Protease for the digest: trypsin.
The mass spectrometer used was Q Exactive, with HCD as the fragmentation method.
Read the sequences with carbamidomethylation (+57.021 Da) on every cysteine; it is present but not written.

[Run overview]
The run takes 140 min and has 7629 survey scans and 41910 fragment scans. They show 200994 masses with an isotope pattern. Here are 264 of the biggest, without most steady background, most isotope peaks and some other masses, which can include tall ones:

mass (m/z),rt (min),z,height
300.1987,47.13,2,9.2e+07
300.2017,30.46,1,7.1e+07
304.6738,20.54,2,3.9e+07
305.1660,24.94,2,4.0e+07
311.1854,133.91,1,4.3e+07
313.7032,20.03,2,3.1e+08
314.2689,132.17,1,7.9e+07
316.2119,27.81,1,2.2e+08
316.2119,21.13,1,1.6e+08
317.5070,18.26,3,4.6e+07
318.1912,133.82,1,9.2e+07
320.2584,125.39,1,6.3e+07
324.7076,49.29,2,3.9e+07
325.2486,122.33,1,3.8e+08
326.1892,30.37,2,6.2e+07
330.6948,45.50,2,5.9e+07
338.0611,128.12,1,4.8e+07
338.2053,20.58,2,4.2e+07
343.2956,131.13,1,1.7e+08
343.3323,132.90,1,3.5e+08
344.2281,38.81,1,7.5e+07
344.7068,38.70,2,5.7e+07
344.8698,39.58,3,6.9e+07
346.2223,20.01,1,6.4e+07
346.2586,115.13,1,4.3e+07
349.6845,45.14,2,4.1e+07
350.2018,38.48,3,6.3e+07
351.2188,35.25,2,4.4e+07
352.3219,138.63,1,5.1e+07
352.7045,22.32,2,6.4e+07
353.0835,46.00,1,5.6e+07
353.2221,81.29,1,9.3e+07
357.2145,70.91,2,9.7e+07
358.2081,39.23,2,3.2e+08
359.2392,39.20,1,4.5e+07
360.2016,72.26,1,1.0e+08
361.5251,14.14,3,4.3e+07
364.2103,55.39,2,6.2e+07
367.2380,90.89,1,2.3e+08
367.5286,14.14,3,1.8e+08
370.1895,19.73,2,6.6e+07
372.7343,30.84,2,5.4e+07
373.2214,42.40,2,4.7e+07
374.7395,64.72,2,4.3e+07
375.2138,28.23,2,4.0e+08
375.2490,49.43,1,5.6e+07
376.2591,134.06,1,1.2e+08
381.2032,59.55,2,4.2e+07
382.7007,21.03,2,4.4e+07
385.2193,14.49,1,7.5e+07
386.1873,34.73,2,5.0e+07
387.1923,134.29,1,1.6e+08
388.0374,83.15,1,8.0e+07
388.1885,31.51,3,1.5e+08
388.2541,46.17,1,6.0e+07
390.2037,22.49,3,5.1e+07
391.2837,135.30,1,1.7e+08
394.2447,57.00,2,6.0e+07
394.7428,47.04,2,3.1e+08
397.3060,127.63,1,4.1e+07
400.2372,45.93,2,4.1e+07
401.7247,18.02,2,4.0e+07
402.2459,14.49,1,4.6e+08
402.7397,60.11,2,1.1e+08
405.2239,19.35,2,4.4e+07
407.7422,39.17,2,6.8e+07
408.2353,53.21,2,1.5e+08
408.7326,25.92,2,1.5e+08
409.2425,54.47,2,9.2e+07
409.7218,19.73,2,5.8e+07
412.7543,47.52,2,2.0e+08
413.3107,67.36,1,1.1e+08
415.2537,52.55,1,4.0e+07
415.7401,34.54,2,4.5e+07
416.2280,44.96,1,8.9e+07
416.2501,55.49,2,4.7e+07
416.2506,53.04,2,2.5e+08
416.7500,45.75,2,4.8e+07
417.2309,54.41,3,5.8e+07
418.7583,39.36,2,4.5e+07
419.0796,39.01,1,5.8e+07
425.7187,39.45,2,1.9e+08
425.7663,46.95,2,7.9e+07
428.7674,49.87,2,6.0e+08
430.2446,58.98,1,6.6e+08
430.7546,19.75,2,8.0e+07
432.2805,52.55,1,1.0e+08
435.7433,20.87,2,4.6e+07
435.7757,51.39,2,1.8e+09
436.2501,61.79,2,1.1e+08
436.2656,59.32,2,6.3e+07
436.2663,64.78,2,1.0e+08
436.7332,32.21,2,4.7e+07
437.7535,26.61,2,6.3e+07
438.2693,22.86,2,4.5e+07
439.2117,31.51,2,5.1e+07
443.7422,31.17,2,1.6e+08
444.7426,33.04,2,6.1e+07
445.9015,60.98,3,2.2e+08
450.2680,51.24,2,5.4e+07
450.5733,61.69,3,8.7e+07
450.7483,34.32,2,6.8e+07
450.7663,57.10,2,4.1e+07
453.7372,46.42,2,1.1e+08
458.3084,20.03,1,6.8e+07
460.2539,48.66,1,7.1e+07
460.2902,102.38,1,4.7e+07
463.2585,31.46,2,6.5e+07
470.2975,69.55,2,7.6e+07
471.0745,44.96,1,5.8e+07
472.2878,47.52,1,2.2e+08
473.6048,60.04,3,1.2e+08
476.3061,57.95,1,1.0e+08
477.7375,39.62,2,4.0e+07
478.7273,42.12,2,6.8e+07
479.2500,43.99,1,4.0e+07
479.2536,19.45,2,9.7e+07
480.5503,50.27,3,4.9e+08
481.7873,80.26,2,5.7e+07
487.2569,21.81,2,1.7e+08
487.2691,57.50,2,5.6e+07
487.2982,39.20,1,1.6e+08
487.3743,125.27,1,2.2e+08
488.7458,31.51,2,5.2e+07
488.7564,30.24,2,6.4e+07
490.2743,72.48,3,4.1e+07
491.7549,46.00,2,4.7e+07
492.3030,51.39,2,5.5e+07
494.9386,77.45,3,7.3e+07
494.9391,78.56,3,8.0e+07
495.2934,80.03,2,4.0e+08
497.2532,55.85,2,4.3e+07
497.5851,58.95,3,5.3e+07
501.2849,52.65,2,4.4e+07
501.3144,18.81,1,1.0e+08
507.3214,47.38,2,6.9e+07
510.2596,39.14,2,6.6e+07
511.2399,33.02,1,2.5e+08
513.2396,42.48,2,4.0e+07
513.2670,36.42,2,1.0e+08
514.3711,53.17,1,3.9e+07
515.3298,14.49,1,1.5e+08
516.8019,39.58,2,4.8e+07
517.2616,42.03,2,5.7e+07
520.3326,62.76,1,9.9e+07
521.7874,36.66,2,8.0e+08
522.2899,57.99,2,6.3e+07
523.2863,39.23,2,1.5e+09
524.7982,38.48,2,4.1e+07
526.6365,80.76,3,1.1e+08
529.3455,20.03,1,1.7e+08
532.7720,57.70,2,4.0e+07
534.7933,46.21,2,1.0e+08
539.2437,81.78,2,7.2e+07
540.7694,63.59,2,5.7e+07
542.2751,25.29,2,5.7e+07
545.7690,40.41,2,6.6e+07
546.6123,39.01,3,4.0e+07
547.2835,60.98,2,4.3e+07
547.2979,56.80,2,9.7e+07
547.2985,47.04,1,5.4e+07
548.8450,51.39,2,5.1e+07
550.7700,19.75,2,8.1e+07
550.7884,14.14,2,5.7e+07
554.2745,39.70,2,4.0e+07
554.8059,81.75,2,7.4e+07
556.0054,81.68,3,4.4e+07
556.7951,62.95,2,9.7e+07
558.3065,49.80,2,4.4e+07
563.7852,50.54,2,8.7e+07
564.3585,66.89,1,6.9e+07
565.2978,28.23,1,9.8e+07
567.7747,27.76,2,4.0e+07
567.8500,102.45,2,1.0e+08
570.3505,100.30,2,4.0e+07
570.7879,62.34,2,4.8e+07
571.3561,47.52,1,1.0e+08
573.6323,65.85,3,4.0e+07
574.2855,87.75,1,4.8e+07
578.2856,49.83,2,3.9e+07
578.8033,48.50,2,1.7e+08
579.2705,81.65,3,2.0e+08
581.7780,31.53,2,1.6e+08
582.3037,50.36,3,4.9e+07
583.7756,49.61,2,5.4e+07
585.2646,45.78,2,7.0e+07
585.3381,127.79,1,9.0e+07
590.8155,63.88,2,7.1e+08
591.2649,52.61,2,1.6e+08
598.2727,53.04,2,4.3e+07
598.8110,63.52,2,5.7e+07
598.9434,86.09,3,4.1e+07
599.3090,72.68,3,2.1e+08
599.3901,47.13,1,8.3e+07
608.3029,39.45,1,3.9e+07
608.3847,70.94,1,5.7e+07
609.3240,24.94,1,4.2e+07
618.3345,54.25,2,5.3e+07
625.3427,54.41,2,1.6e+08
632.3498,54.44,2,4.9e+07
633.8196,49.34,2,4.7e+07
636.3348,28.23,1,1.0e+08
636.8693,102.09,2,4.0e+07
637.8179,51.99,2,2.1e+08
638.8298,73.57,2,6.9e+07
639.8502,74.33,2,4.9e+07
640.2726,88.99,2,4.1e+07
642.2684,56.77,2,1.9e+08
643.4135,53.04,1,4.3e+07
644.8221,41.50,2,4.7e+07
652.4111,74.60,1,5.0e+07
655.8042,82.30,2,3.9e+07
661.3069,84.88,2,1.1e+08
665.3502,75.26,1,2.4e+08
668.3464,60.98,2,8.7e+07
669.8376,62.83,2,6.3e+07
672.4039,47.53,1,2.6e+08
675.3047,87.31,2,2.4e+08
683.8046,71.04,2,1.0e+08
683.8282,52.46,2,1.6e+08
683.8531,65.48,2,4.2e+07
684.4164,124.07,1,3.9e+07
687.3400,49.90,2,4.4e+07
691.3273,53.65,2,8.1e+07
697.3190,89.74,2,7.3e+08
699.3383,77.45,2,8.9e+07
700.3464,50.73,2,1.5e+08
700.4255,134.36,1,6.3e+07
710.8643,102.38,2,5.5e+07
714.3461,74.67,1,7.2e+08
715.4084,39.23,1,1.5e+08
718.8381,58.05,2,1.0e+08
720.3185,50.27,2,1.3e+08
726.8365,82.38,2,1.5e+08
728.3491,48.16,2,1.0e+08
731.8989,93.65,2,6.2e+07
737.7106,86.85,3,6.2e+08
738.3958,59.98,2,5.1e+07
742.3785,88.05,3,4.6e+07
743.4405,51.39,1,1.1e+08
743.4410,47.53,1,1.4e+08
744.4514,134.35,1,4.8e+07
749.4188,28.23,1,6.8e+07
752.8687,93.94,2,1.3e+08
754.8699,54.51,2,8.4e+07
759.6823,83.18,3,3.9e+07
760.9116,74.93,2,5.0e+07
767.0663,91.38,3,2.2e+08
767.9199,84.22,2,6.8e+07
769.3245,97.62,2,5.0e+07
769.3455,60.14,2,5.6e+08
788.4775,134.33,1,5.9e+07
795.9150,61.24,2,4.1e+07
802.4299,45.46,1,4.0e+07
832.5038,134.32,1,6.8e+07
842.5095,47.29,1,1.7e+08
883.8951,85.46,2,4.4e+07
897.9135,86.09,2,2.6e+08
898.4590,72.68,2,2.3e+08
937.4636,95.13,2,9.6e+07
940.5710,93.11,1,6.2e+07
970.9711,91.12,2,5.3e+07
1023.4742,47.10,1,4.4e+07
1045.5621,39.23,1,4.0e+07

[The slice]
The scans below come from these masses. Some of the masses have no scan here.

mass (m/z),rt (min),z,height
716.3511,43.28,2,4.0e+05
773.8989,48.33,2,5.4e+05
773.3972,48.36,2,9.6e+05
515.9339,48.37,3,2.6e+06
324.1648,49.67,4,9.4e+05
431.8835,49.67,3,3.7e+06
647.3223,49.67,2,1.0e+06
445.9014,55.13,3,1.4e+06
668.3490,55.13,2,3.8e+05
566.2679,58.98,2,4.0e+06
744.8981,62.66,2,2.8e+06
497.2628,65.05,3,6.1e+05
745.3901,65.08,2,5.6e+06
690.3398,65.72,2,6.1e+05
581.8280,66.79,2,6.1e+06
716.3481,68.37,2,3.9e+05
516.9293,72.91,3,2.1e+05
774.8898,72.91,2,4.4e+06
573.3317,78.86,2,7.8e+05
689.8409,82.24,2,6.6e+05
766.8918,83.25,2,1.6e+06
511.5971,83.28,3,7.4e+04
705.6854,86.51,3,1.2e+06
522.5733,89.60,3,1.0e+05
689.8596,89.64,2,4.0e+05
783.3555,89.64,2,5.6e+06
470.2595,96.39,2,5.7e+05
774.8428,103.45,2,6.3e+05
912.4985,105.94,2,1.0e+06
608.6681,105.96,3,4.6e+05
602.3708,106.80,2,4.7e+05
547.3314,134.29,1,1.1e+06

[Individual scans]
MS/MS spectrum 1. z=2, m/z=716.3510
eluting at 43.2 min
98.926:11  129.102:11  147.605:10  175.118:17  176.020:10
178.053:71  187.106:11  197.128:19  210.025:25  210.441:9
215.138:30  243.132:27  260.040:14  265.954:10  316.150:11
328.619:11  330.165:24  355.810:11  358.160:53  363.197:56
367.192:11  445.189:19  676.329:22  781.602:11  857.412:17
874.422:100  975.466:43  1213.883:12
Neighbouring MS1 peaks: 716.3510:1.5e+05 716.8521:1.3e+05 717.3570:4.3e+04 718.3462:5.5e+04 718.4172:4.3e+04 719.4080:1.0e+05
Annotated peaks:
874.422: y8
363.197: y3
358.160: b3
975.466: y9
215.138: a2
243.132: b2
330.165: a3
676.329: y6
445.189: internal EDVT
175.118: y1
316.150: internal DVT
First choice: IEDVTPTPTDSTR
P(correct): 99%

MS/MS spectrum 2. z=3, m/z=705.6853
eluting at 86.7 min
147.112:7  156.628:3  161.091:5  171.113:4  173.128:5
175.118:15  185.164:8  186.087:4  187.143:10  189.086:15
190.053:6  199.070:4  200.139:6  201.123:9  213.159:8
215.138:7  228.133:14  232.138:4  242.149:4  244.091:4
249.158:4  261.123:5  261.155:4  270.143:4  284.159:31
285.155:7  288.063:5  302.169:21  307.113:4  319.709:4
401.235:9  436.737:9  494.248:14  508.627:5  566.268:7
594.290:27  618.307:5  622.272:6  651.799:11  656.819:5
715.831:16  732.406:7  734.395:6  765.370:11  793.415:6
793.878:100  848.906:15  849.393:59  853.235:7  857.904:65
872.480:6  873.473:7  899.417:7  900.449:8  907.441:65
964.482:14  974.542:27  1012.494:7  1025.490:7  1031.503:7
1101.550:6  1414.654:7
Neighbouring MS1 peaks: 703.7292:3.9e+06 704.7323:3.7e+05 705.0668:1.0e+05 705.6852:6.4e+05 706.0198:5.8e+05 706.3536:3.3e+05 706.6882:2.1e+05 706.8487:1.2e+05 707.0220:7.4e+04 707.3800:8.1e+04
Annotated peaks:
793.878: y14(2+)
907.441: y16(2+)
857.904: y15(2+)
849.393: y15-17(2+)
284.159: b3-18
594.290: y10(2+)
302.169: b3
715.831: y12(2+)
848.906: y15-18(2+)
189.086: b2
175.118: y1
494.248: y8(2+)
228.133: internal VQ
765.370: y13(2+)
651.799: y11(2+)
401.235: b4
436.737: y7(2+)
201.123: internal SI
185.164: internal IV-28
213.159: internal IV
285.155: internal VQG
200.139: internal VQ-28
161.091: a2
173.128: internal SI-28
186.087: internal QG
244.091: internal QD
First choice: TSIVQGVQDAEDRLNEANR
P(correct): 99%

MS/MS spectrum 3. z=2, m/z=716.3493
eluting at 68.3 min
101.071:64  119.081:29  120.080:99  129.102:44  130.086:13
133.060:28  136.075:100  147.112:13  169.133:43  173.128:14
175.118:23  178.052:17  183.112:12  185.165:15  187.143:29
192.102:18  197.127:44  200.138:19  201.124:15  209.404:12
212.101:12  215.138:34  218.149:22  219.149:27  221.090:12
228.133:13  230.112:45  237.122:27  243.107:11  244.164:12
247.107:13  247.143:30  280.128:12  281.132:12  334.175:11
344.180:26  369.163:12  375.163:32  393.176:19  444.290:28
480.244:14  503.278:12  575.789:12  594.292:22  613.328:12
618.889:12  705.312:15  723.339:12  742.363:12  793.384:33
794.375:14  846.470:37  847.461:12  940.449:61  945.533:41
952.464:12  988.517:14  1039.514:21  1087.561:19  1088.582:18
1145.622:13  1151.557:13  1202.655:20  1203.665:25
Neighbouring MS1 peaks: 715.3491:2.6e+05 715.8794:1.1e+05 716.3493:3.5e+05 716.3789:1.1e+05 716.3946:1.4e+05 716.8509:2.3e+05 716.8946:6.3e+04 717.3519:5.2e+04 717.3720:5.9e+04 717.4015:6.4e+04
Annotated peaks:
136.075: imm Y
120.080: imm F
101.071: imm Q
940.449: y8
129.102: y1-18
793.384: y7
375.163: b3-18
237.122: a2
594.292: y5
218.149: y2
1039.514: y9
200.138: y2-18
393.176: b3
201.124: y2-17
705.312: y6-17
480.244: y4
147.112: y1
130.086: y1-17
247.107: b2-18
575.789: y10-17(2+)
952.464: b8
First choice: YTQVFAQNFDAK
P(correct): 99%

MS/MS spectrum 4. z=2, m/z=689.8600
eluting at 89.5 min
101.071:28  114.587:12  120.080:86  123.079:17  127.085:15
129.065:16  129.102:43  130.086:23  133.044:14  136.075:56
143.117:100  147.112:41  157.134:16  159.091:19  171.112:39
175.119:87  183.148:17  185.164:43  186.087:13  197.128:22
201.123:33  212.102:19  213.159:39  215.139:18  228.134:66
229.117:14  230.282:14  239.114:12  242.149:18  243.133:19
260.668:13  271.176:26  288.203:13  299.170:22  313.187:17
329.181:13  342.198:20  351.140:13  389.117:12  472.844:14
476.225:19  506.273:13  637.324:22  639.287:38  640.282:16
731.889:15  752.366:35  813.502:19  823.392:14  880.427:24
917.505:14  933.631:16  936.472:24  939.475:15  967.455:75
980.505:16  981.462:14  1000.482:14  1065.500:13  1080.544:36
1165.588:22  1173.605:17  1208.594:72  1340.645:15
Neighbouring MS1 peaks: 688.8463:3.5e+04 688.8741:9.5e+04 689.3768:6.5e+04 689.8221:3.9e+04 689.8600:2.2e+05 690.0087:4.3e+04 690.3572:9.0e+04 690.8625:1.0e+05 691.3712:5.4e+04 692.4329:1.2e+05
Annotated peaks:
143.117: a2
175.119: y1
967.455: y7
1208.594: y10
228.134: b3
136.075: imm Y
171.112: b2
639.287: y4
1080.544: y8
752.366: y5
201.123: internal LS
101.071: imm Q
271.176: a4
880.427: y6
299.170: b4
476.225: y3
159.091: imm W
242.149: internal QL
129.065: internal GA
329.181: internal LSQ
First choice: AVGALSQLYWDR
P(correct): 99%

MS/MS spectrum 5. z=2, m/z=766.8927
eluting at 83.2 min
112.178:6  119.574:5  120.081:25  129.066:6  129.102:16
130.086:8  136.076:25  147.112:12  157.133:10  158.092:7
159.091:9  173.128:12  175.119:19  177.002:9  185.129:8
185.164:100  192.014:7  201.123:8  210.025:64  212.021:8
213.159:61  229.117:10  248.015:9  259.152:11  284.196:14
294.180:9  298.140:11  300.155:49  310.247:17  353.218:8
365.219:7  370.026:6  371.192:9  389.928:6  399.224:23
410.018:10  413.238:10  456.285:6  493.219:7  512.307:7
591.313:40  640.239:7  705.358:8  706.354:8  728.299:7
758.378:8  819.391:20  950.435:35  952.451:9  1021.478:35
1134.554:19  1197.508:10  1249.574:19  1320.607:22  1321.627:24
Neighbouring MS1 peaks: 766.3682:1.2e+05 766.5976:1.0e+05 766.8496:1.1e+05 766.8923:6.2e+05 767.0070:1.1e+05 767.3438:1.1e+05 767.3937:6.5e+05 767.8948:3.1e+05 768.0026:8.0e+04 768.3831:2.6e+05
Annotated peaks:
185.164: a2
213.159: b2
300.155: internal LAD
591.313: y5
950.435: y8
1021.478: y9
120.081: imm F
399.224: b4
1320.607: y12
819.391: y7
1134.554: y10
1249.574: y11
129.102: y1-18
284.196: b3
147.112: y1
298.140: internal PEA
413.238: internal LADL
229.117: internal DL
157.133: internal LA-28
371.192: internal ADLA
294.180: y2
201.123: internal DL-28
705.358: y6
130.086: y1-17
758.378: prec-17(2+)
185.129: internal LA
365.219: y3
512.307: b5
First choice: VLADLAMNNPEAFK
P(correct): 99%

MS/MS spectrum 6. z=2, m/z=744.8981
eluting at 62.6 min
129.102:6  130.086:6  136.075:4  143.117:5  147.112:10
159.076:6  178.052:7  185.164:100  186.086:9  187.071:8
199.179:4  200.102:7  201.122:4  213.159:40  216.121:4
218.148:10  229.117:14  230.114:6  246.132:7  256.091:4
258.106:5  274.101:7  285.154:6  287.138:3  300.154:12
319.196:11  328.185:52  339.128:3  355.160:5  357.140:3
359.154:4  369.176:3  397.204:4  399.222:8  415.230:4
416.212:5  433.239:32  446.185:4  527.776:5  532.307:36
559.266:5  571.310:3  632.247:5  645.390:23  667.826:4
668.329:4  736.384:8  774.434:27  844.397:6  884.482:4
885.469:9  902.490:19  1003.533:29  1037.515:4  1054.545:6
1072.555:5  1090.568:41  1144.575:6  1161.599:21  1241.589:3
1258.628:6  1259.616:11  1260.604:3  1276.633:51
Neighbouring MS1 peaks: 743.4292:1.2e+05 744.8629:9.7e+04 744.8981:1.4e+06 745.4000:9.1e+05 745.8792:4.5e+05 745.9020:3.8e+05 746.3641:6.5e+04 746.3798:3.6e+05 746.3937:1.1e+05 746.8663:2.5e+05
Annotated peaks:
185.164: a2
328.185: b3
1276.633: y12
1090.568: y10
213.159: b2
532.307: y5
433.239: y4
1003.533: y9
774.434: y7
645.390: y6
1161.599: y11
902.490: y8
229.117: internal LD
300.154: internal LDA
1259.616: y12-17
319.196: y3
147.112: y1
218.148: y2
885.469: y8-17
187.071: internal DA
399.222: b4
736.384: prec-17(2+)
274.101: internal DAS
129.102: y1-18
230.114: internal TQ
1258.628: y12-18
159.076: internal AS
1144.575: y11-17
130.086: y1-17
844.397: b8
258.106: internal QE
416.212: y4-17
1072.555: y10-18
256.091: internal DAS-18
201.122: y2-17
884.482: y8-18
359.154: internal TQE
415.230: y4-18
446.185: internal STQE
First choice: VLDASTQEIVNTAK
P(correct): 99%

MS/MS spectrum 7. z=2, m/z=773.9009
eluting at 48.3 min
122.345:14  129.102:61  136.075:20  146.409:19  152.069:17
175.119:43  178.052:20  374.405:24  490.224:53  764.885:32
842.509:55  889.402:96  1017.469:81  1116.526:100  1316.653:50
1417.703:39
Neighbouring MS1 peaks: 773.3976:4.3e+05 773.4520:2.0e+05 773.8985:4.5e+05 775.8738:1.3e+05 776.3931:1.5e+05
Annotated peaks:
1116.526: y10
889.402: y8
1017.469: y9
490.224: y4
1316.653: y12
175.119: y1
1417.703: y13
764.885: prec-17(2+)
First choice: KTSIVQGVQDAEDR isolated at M+1
P(correct): 99%

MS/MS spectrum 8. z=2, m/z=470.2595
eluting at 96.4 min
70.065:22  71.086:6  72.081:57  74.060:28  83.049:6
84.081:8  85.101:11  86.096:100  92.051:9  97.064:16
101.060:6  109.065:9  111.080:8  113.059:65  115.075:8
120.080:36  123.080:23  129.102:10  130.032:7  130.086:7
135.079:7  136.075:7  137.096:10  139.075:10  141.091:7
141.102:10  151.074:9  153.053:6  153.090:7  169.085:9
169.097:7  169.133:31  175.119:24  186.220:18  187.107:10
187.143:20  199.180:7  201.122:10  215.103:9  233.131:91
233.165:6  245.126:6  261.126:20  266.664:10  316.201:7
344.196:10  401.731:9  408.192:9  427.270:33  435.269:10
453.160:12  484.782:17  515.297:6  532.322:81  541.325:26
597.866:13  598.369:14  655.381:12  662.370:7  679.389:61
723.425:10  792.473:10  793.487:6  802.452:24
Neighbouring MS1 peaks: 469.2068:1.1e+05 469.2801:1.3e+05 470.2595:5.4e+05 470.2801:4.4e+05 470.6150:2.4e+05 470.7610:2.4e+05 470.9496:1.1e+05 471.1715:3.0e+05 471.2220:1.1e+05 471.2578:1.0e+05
Annotated peaks:
86.096: imm L/I
233.131: a2
532.322: y4
679.389: y5
120.080: imm F
175.119: y1
70.065: imm P
261.126: b2
344.196: b3-64
792.473: y6
435.269: y3
266.664: y4(2+)
408.192: b3
245.126: internal FP
515.297: y4-17
First choice: M[Oxidation]IFPFLR
P(correct): 35%
Also possible: M[Oxidation]LFPFLR, probability 35%; none of these, probability 30%
Mass alone cannot separate the I and L versions.

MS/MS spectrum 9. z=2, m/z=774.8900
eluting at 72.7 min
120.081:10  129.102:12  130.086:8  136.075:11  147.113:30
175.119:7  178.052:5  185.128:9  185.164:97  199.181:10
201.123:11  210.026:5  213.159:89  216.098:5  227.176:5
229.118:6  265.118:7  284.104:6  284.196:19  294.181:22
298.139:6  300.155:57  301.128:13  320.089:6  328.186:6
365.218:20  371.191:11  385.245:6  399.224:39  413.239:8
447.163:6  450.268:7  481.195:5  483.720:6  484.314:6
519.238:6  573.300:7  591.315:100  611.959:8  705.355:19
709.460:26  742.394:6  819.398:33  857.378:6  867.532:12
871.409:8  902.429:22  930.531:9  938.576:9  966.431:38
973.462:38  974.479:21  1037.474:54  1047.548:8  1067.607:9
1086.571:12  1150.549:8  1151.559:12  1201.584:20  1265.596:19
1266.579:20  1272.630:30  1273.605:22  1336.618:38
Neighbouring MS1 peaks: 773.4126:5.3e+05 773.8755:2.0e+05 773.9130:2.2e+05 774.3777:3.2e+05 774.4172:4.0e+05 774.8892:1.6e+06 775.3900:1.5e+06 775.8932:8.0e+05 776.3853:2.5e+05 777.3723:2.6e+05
Relative to scan 5, this peptide measures about 15.99 Da heavier. Recurring here: scan 5's b3, b4, y1, y2, y3, y5, y6 and y7. Moved by the same mass: scan 5's y8 to 966.431, y9 to 1037.474, y10 to 1150.549, y12 to 1336.618.
Annotated peaks:
591.315: y5
185.164: a2
213.159: b2
300.155: internal LAD
1037.474: y9
399.224: b4
1336.618: y12
966.431: y8
819.398: y7
147.113: y1
294.181: y2
1201.584: y11-64
365.218: y3
705.355: y6
284.196: b3
129.102: y1-18
371.191: internal ADLA
201.123: internal DL-28
120.081: imm F
185.128: internal LA
1150.549: y10
130.086: y1-17
413.239: internal LADL
573.300: y5-18
298.139: internal PEA
229.118: internal DL
483.720: y8(2+)
519.238: y9(2+)
447.163: internal AM[Oxidation]NN
First choice: VLADLAM[Oxidation]NNPEAFK
P(correct): 99%

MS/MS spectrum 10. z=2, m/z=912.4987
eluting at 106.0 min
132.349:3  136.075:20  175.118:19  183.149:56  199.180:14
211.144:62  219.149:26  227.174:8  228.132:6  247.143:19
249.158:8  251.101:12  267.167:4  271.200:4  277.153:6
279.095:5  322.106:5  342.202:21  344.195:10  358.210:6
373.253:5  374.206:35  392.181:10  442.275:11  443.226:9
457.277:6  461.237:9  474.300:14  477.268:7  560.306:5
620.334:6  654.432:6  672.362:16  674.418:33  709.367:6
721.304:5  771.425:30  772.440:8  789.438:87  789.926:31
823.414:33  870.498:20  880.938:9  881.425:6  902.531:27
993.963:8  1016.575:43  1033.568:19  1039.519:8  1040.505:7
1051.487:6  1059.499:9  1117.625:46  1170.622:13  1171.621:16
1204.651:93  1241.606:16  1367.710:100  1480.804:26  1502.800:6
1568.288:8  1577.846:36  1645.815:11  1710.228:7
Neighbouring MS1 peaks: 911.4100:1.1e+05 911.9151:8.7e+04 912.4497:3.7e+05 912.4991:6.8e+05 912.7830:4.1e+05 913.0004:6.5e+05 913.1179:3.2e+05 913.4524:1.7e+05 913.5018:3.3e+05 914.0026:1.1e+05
Annotated peaks:
1367.710: y12
1204.651: y11
789.438: y7
211.144: internal PL
183.149: internal PL-28
1117.625: y10
1016.575: y9
1577.846: y14
374.206: internal PLY
674.418: y6
771.425: y7-18
902.531: y8
219.149: a2
1480.804: y13
136.075: imm Y
247.143: b2
175.118: y1
474.300: y4
251.101: internal YS
344.195: b3
461.237: internal PLYS
249.158: internal LY-28
228.132: internal NI
457.277: b4
277.153: internal LY
620.334: b5
358.210: internal FPL
373.253: y3
First choice: VFPLYSTNIDSITVVR
P(correct): 99%

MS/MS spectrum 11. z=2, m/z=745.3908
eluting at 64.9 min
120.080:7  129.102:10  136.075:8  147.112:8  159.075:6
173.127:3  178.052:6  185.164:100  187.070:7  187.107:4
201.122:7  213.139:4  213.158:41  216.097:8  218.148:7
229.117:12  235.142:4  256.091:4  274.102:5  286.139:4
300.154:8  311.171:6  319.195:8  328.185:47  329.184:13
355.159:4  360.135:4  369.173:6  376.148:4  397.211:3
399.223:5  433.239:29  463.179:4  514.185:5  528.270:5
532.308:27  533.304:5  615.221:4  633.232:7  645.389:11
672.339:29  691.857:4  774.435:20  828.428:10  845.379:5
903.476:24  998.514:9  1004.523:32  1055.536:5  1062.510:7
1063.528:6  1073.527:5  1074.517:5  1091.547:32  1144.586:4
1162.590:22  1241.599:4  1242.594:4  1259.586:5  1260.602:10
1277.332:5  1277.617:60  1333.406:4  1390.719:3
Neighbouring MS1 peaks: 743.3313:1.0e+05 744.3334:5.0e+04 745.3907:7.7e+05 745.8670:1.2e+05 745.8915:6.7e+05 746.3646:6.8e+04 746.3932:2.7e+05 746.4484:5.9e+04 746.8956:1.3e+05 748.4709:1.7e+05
Compared with scan 6, this peptide measures about 0.99 Da heavier. Recurring here: that scan's b4, y1, y2, y3, y4, y5, y6 and y7. Moved by the same mass: scan 6's b8 to 845.379, y8 to 903.476, y9 to 1004.523, y10 to 1091.547, y11 to 1162.590.
Annotated peaks:
185.164: a2
1277.617: y12
328.185: b3
213.158: b2
1091.547: y10
1004.523: y9
433.239: y4
532.308: y5
903.476: y8
1162.590: y11
774.435: y7
229.117: internal LD
645.389: y6
129.102: y1-18
1260.602: y12-17
300.154: internal LDA
147.112: y1
319.195: y3
216.097: internal NT
187.070: internal DA
201.122: y2-17
218.148: y2
159.075: internal AS
399.223: b4
274.102: internal DAS
845.379: b8
1074.517: y10-17
256.091: internal DAS-18
1144.586: y11-18
First choice: VLDASTQ[Deamidated]EIVNTAK
P(correct): 99%

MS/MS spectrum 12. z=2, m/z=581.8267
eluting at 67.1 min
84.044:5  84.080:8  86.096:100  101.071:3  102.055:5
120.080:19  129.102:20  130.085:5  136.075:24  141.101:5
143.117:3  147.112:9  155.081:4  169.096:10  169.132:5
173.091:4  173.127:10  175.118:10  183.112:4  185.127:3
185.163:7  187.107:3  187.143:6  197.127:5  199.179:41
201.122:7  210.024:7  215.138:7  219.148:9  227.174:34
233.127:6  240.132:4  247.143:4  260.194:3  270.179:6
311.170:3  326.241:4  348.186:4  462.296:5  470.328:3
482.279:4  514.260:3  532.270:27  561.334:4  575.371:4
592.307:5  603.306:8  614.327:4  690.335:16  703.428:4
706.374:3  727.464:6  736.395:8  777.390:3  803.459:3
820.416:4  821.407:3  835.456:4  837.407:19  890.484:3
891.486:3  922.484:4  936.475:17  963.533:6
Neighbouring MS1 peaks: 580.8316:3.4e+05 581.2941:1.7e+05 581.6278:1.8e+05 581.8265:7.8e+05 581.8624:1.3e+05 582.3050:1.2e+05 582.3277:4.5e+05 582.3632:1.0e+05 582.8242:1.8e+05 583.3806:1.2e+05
Annotated peaks:
86.096: imm L/I
199.179: a2
227.174: b2
532.270: y6
129.102: y1-18
120.080: imm F
837.407: y9
936.475: y10
690.335: y8
169.096: internal AP
147.112: y1
219.148: internal VF-28
84.080: imm K-17
603.306: y7
141.101: internal AP-28
130.085: y1-17
326.241: b3
247.143: internal VF
348.186: y4
514.260: y6-18
187.107: y2-17
First choice: LLVFSAPSGSGK
P(correct): 50%
Also possible: LIVFSAPSGSGK, probability 50%
Mass alone cannot separate the I and L versions.

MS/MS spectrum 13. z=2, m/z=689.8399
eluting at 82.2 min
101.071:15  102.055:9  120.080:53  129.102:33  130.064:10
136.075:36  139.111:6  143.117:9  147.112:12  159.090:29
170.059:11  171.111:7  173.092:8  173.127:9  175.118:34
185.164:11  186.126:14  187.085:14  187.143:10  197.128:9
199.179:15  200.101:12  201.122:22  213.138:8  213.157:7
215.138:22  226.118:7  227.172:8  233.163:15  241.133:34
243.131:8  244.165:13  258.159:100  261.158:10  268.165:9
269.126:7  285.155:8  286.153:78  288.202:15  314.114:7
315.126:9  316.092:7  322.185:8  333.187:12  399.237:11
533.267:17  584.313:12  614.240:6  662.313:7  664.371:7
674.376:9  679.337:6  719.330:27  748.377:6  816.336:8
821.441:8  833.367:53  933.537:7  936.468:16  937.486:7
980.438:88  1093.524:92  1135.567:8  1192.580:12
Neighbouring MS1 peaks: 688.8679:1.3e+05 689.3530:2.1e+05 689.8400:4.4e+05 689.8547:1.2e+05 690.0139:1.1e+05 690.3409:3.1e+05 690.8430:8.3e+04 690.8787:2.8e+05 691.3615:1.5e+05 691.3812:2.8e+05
Annotated peaks:
258.159: a2
1093.524: y10
980.438: y9
286.153: b2
120.080: imm F
833.367: y8
175.118: y1
159.090: imm W
719.330: y7
533.267: y5
233.163: internal IF-28
333.187: y3
399.237: b3
185.164: internal VI-28
261.158: internal IF
102.055: imm E
662.313: y6
213.157: internal VI
First choice: WVIFNGEAEASR
P(correct): 99%

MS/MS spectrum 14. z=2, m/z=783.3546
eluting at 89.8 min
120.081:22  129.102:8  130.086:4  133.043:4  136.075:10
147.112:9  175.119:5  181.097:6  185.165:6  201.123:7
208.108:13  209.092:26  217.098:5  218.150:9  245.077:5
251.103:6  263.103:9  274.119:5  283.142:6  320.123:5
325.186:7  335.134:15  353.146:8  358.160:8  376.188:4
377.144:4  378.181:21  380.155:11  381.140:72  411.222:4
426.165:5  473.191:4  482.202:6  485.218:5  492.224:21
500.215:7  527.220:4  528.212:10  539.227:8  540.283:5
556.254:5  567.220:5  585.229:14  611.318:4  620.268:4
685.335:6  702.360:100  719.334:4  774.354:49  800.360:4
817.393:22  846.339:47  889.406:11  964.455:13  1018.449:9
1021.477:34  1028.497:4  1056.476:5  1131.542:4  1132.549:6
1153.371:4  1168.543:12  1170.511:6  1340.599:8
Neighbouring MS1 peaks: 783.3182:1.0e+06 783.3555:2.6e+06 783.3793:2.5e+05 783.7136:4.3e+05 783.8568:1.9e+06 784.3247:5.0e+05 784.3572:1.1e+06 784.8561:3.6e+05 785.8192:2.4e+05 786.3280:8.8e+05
Annotated peaks:
702.360: y6
381.140: b4-17
774.354: prec-18(2+)
846.339: b8-18
1021.477: y9
209.092: b2-17
120.081: imm F
817.393: y7
492.224: y4
378.181: y3
585.229: b6-17
964.455: y8
208.108: b2-18
1168.543: y10
380.155: b4-18
528.212: b5-17
147.112: y1
218.150: y2
263.103: internal DF
1340.599: y12
129.102: y1-18
325.186: internal PLN
201.123: y2-17
1170.511: b11-18
685.335: y6-17
283.142: b3
556.254: internal PLNCA
320.123: internal GDF
1056.476: b10-18
485.218: internal PLNC
130.086: y1-17
800.360: y7-17
377.144: internal GDFG
527.220: b5-18
133.043: imm C(cam)
719.334: y13(2+)
First choice: QPGDFGFDPLNCAK
P(correct): 99%

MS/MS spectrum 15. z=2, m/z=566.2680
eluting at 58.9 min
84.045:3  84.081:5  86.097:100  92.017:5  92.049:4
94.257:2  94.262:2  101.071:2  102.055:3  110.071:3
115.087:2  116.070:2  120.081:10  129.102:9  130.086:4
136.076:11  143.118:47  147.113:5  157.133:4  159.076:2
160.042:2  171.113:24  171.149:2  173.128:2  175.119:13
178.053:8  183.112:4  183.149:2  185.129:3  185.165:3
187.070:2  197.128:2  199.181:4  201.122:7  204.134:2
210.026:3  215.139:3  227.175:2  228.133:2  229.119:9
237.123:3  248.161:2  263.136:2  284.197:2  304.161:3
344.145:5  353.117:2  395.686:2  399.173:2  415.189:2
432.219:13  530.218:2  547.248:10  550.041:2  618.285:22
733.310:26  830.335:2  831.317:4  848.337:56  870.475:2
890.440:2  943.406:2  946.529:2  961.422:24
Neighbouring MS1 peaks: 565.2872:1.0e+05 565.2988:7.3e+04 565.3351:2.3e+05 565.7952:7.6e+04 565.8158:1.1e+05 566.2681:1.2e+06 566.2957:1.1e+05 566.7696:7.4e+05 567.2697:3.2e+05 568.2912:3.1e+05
Annotated peaks:
86.097: imm L/I
848.337: y7
143.118: a2
733.310: y6
961.422: y8
171.113: b2
618.285: y5
175.119: y1
229.119: internal LD
201.122: internal LD-28
344.145: internal LDD
831.317: y7-17
304.161: y2
84.045: imm E-18
102.055: imm E
943.406: y8-18
830.335: y7-18
284.197: b3
First choice: AVLDDEANER
P(correct): 85%
Also possible: AVLDDAENER, probability 5%
The order of two neighbouring residues is in doubt.

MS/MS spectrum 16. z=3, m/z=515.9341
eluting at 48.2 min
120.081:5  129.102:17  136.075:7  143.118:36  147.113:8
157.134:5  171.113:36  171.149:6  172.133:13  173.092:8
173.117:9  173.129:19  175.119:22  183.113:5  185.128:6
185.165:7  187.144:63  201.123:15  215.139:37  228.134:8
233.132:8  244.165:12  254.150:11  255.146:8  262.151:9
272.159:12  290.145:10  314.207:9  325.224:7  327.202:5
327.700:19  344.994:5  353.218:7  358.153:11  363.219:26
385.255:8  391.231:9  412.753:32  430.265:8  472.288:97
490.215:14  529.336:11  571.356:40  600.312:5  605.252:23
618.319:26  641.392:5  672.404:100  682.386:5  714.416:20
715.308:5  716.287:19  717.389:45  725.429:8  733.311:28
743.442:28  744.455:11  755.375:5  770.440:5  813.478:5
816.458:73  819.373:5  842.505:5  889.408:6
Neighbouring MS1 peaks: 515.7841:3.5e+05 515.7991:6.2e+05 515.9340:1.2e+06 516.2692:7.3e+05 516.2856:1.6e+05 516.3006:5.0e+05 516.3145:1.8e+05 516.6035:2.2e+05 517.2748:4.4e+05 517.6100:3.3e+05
Annotated peaks:
733.311: y6
605.252: y5
175.119: y1
714.416: b7
716.287: y6-17
529.336: b5
358.153: y6-18(2+)
290.145: y2
430.265: b4
889.408: y8
715.308: y6-18
813.478: b8
First choice: KTSIVQGVQDAEDR
P(correct): 90%

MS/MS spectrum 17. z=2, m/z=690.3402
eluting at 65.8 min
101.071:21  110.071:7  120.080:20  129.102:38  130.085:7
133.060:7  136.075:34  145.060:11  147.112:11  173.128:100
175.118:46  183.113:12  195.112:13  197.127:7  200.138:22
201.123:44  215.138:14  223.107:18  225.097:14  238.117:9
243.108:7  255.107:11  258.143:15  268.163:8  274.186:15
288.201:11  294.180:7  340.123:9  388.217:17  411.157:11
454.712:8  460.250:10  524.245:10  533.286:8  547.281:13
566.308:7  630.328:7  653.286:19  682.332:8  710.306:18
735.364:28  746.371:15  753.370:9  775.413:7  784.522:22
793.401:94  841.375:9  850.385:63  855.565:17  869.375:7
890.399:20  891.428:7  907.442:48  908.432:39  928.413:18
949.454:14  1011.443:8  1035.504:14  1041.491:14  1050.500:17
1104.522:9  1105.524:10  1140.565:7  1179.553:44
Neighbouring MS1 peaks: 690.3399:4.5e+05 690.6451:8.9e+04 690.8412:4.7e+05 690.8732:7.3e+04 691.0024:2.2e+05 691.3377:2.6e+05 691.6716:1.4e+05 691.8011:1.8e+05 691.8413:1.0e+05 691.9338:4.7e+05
Annotated peaks:
173.128: a2
793.401: y6
907.442: y7
175.118: y1
201.123: b2
1179.553: y10
136.075: imm Y
101.071: imm Q
258.143: b3
1035.504: y8
183.113: b2-18
145.060: internal GS
288.201: y2
1105.524: y9-18 iso1
1104.522: y9-18
533.286: y4
243.108: internal QN
First choice: SIGSQNPYNMIR
P(correct): 99%

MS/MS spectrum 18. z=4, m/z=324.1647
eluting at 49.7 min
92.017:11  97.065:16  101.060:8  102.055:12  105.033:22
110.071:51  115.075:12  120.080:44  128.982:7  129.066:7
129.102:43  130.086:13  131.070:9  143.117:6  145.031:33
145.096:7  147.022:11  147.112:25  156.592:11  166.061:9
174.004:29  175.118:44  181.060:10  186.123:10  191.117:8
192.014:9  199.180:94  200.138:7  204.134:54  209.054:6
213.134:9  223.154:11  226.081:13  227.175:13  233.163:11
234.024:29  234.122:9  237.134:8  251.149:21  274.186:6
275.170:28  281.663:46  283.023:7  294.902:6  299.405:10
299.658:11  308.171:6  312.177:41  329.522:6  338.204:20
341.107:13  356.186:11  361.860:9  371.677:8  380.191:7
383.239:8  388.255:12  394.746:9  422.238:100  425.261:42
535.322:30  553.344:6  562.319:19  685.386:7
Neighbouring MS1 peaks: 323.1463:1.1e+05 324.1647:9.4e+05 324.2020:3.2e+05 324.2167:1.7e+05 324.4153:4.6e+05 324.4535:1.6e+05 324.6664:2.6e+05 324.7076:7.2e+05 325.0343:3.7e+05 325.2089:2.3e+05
Annotated peaks:
110.071: imm H
281.663: y4(2+)
175.118: y1
425.261: y3
312.177: y2
338.204: y5(2+)
562.319: y4
226.081: b2-18
341.107: b3-18
102.055: a1
156.592: y2(2+)
394.746: y6(2+)
213.134: y3(2+)
First choice: ENDM[Oxidation]LLHLHR
P(correct): 99%

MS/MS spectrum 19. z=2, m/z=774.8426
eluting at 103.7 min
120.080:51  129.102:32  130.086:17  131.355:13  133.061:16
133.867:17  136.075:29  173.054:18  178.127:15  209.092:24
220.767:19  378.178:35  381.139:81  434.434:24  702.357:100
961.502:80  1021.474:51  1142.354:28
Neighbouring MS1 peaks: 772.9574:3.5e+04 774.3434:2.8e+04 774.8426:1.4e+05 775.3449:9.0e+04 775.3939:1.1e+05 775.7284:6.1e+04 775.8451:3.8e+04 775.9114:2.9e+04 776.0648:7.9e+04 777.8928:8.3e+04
Relative to scan 14, the neutral mass is about 17.02 Da lighter. Shared peaks include scan 14's y3, y6 and y9.
Annotated peaks:
702.357: y6
381.139: b4
1021.474: y9
120.080: imm F
378.178: y3
129.102: y1-18
209.092: b2
173.054: internal GD
130.086: y1-17
First choice: [Gln->pyro-Glu]-QPGDFGFDPLNCAK
P(correct): 90%

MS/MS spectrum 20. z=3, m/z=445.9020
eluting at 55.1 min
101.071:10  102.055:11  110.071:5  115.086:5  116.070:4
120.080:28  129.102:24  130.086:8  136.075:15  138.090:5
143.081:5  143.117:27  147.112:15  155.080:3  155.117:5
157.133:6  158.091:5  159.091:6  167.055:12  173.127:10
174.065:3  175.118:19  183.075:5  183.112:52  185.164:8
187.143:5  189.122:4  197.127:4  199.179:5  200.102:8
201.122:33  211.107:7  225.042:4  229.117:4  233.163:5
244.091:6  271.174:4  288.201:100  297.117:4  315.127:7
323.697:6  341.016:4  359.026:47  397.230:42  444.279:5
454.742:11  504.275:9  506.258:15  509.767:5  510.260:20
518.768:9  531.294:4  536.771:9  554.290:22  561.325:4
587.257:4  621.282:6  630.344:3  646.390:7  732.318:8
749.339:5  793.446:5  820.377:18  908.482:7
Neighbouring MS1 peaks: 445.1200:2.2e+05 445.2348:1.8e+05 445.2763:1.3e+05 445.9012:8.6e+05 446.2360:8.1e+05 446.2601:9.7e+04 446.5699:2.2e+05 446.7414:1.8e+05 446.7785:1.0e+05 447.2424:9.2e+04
Annotated peaks:
288.201: y2
397.230: y6(2+)
201.122: a2
120.080: imm F
554.290: y9(2+)
510.260: y8-17(2+)
175.118: y1
506.258: internal DFK[Methyl]T
454.742: y7(2+)
102.055: a1
101.071: imm Q
518.768: y8(2+)
504.275: y4
200.102: internal AQ
211.107: b2-18
646.390: y5
315.127: internal AQD
908.482: y7
323.697: y5(2+)
244.091: internal QD
158.091: y1-17
793.446: y6
509.767: y8-18(2+)
229.117: b2
271.174: y2-17
First choice: EVAQDFK[Methyl]TDLR
P(correct): 85%
Also possible: EVAQDFKTD[Methyl]LR, probability 5%
Too few site-determining ions to place the modification firmly.

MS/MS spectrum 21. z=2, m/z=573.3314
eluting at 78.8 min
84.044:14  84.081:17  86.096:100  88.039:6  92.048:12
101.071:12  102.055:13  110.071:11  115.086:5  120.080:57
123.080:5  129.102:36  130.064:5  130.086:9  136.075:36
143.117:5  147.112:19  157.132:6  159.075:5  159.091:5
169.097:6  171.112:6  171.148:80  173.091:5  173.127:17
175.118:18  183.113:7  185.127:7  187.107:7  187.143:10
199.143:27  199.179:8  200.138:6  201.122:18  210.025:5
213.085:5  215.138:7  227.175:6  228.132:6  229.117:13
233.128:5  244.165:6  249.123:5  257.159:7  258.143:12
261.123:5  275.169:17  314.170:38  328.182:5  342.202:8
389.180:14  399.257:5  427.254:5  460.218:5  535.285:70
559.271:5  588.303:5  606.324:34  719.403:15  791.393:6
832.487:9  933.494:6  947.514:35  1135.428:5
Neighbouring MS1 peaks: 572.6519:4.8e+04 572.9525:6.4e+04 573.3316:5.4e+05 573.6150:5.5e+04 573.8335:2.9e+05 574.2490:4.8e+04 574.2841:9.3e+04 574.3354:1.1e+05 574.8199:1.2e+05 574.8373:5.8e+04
Annotated peaks:
86.096: imm L/I
171.148: a2
535.285: y4
314.170: b3
136.075: imm Y
129.102: y1-18
947.514: y8
606.324: y5
199.143: b2
147.112: y1
201.122: internal DL-28
275.169: y2
84.081: imm K-17
719.403: y6
84.044: imm Q-17
389.180: internal PYQ
229.117: internal DL
101.071: imm Q
258.143: y2-17
832.487: y7
130.086: y1-17
342.202: internal DLL
199.179: internal LL-28
185.127: internal LA
257.159: y2-18
227.175: internal LL
169.097: internal AP
157.132: internal LA-28
88.039: imm D
261.123: internal PY
427.254: b4
233.128: internal PY-28
399.257: a4
328.182: internal VDL
460.218: internal APYQ
First choice: VVDLLAPYQK
P(correct): 99%

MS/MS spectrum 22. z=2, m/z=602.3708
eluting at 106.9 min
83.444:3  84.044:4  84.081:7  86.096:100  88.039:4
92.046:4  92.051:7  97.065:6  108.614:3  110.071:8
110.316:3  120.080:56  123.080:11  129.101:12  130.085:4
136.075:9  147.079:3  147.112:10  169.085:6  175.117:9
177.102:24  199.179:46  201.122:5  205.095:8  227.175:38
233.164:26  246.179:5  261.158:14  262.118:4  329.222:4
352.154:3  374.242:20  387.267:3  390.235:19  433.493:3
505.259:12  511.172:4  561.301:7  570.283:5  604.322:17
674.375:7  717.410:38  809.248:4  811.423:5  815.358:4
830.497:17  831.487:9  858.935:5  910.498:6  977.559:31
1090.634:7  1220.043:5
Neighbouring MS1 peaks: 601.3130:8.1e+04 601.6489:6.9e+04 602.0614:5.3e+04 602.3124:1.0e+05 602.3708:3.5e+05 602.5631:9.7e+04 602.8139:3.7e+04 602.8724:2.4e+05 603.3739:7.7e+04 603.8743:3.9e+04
Annotated peaks:
86.096: imm L/I
120.080: imm F
199.179: a2
227.175: b2
717.410: y7
977.559: y9
233.164: internal LF-28
374.242: b3
390.235: y4
604.322: y6
830.497: y8
261.158: internal LF
505.259: y5
129.101: y1-18
147.112: y1
1090.634: y10
84.081: imm K-17
246.179: y2
88.039: imm D
130.085: y1-17
First choice: ILFILVDSGVK
P(correct): 99%

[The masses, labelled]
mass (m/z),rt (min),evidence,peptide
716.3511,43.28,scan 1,IEDVTPTPTDSTR
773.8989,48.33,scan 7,KTSIVQGVQDAEDR isolated at M+1
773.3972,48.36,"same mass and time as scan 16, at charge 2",KTSIVQGVQDAEDR
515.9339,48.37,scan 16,KTSIVQGVQDAEDR
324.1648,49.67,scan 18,ENDM[Oxidation]LLHLHR
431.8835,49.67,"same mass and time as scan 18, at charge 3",ENDM[Oxidation]LLHLHR
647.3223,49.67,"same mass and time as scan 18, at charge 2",ENDM[Oxidation]LLHLHR
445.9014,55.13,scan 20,EVAQDFK[Methyl]TDLR (site uncertain)
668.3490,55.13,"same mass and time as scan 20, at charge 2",EVAQDFK[Methyl]TDLR (site uncertain)
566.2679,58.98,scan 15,AVLDDEANER
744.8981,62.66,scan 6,VLDASTQEIVNTAK
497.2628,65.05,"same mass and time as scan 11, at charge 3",VLDASTQ[Deamidated]EIVNTAK
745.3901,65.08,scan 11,VLDASTQ[Deamidated]EIVNTAK
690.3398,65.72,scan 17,SIGSQNPYNMIR
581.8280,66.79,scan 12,LLVFSAPSGSGK (I or L uncertain)
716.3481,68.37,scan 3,YTQVFAQNFDAK
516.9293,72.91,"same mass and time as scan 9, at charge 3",VLADLAM[Oxidation]NNPEAFK
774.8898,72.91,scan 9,VLADLAM[Oxidation]NNPEAFK
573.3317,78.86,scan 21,VVDLLAPYQK
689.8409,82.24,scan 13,WVIFNGEAEASR
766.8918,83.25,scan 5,VLADLAMNNPEAFK
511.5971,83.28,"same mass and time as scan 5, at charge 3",VLADLAMNNPEAFK
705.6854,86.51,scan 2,TSIVQGVQDAEDRLNEANR
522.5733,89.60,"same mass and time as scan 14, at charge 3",QPGDFGFDPLNCAK
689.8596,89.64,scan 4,AVGALSQLYWDR
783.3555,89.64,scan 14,QPGDFGFDPLNCAK
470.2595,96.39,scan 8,M[Oxidation]IFPFLR (only a guess)
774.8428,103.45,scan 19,[Gln->pyro-Glu]-QPGDFGFDPLNCAK
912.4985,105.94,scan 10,VFPLYSTNIDSITVVR
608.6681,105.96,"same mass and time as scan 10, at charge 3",VFPLYSTNIDSITVVR
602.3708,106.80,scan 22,ILFILVDSGVK
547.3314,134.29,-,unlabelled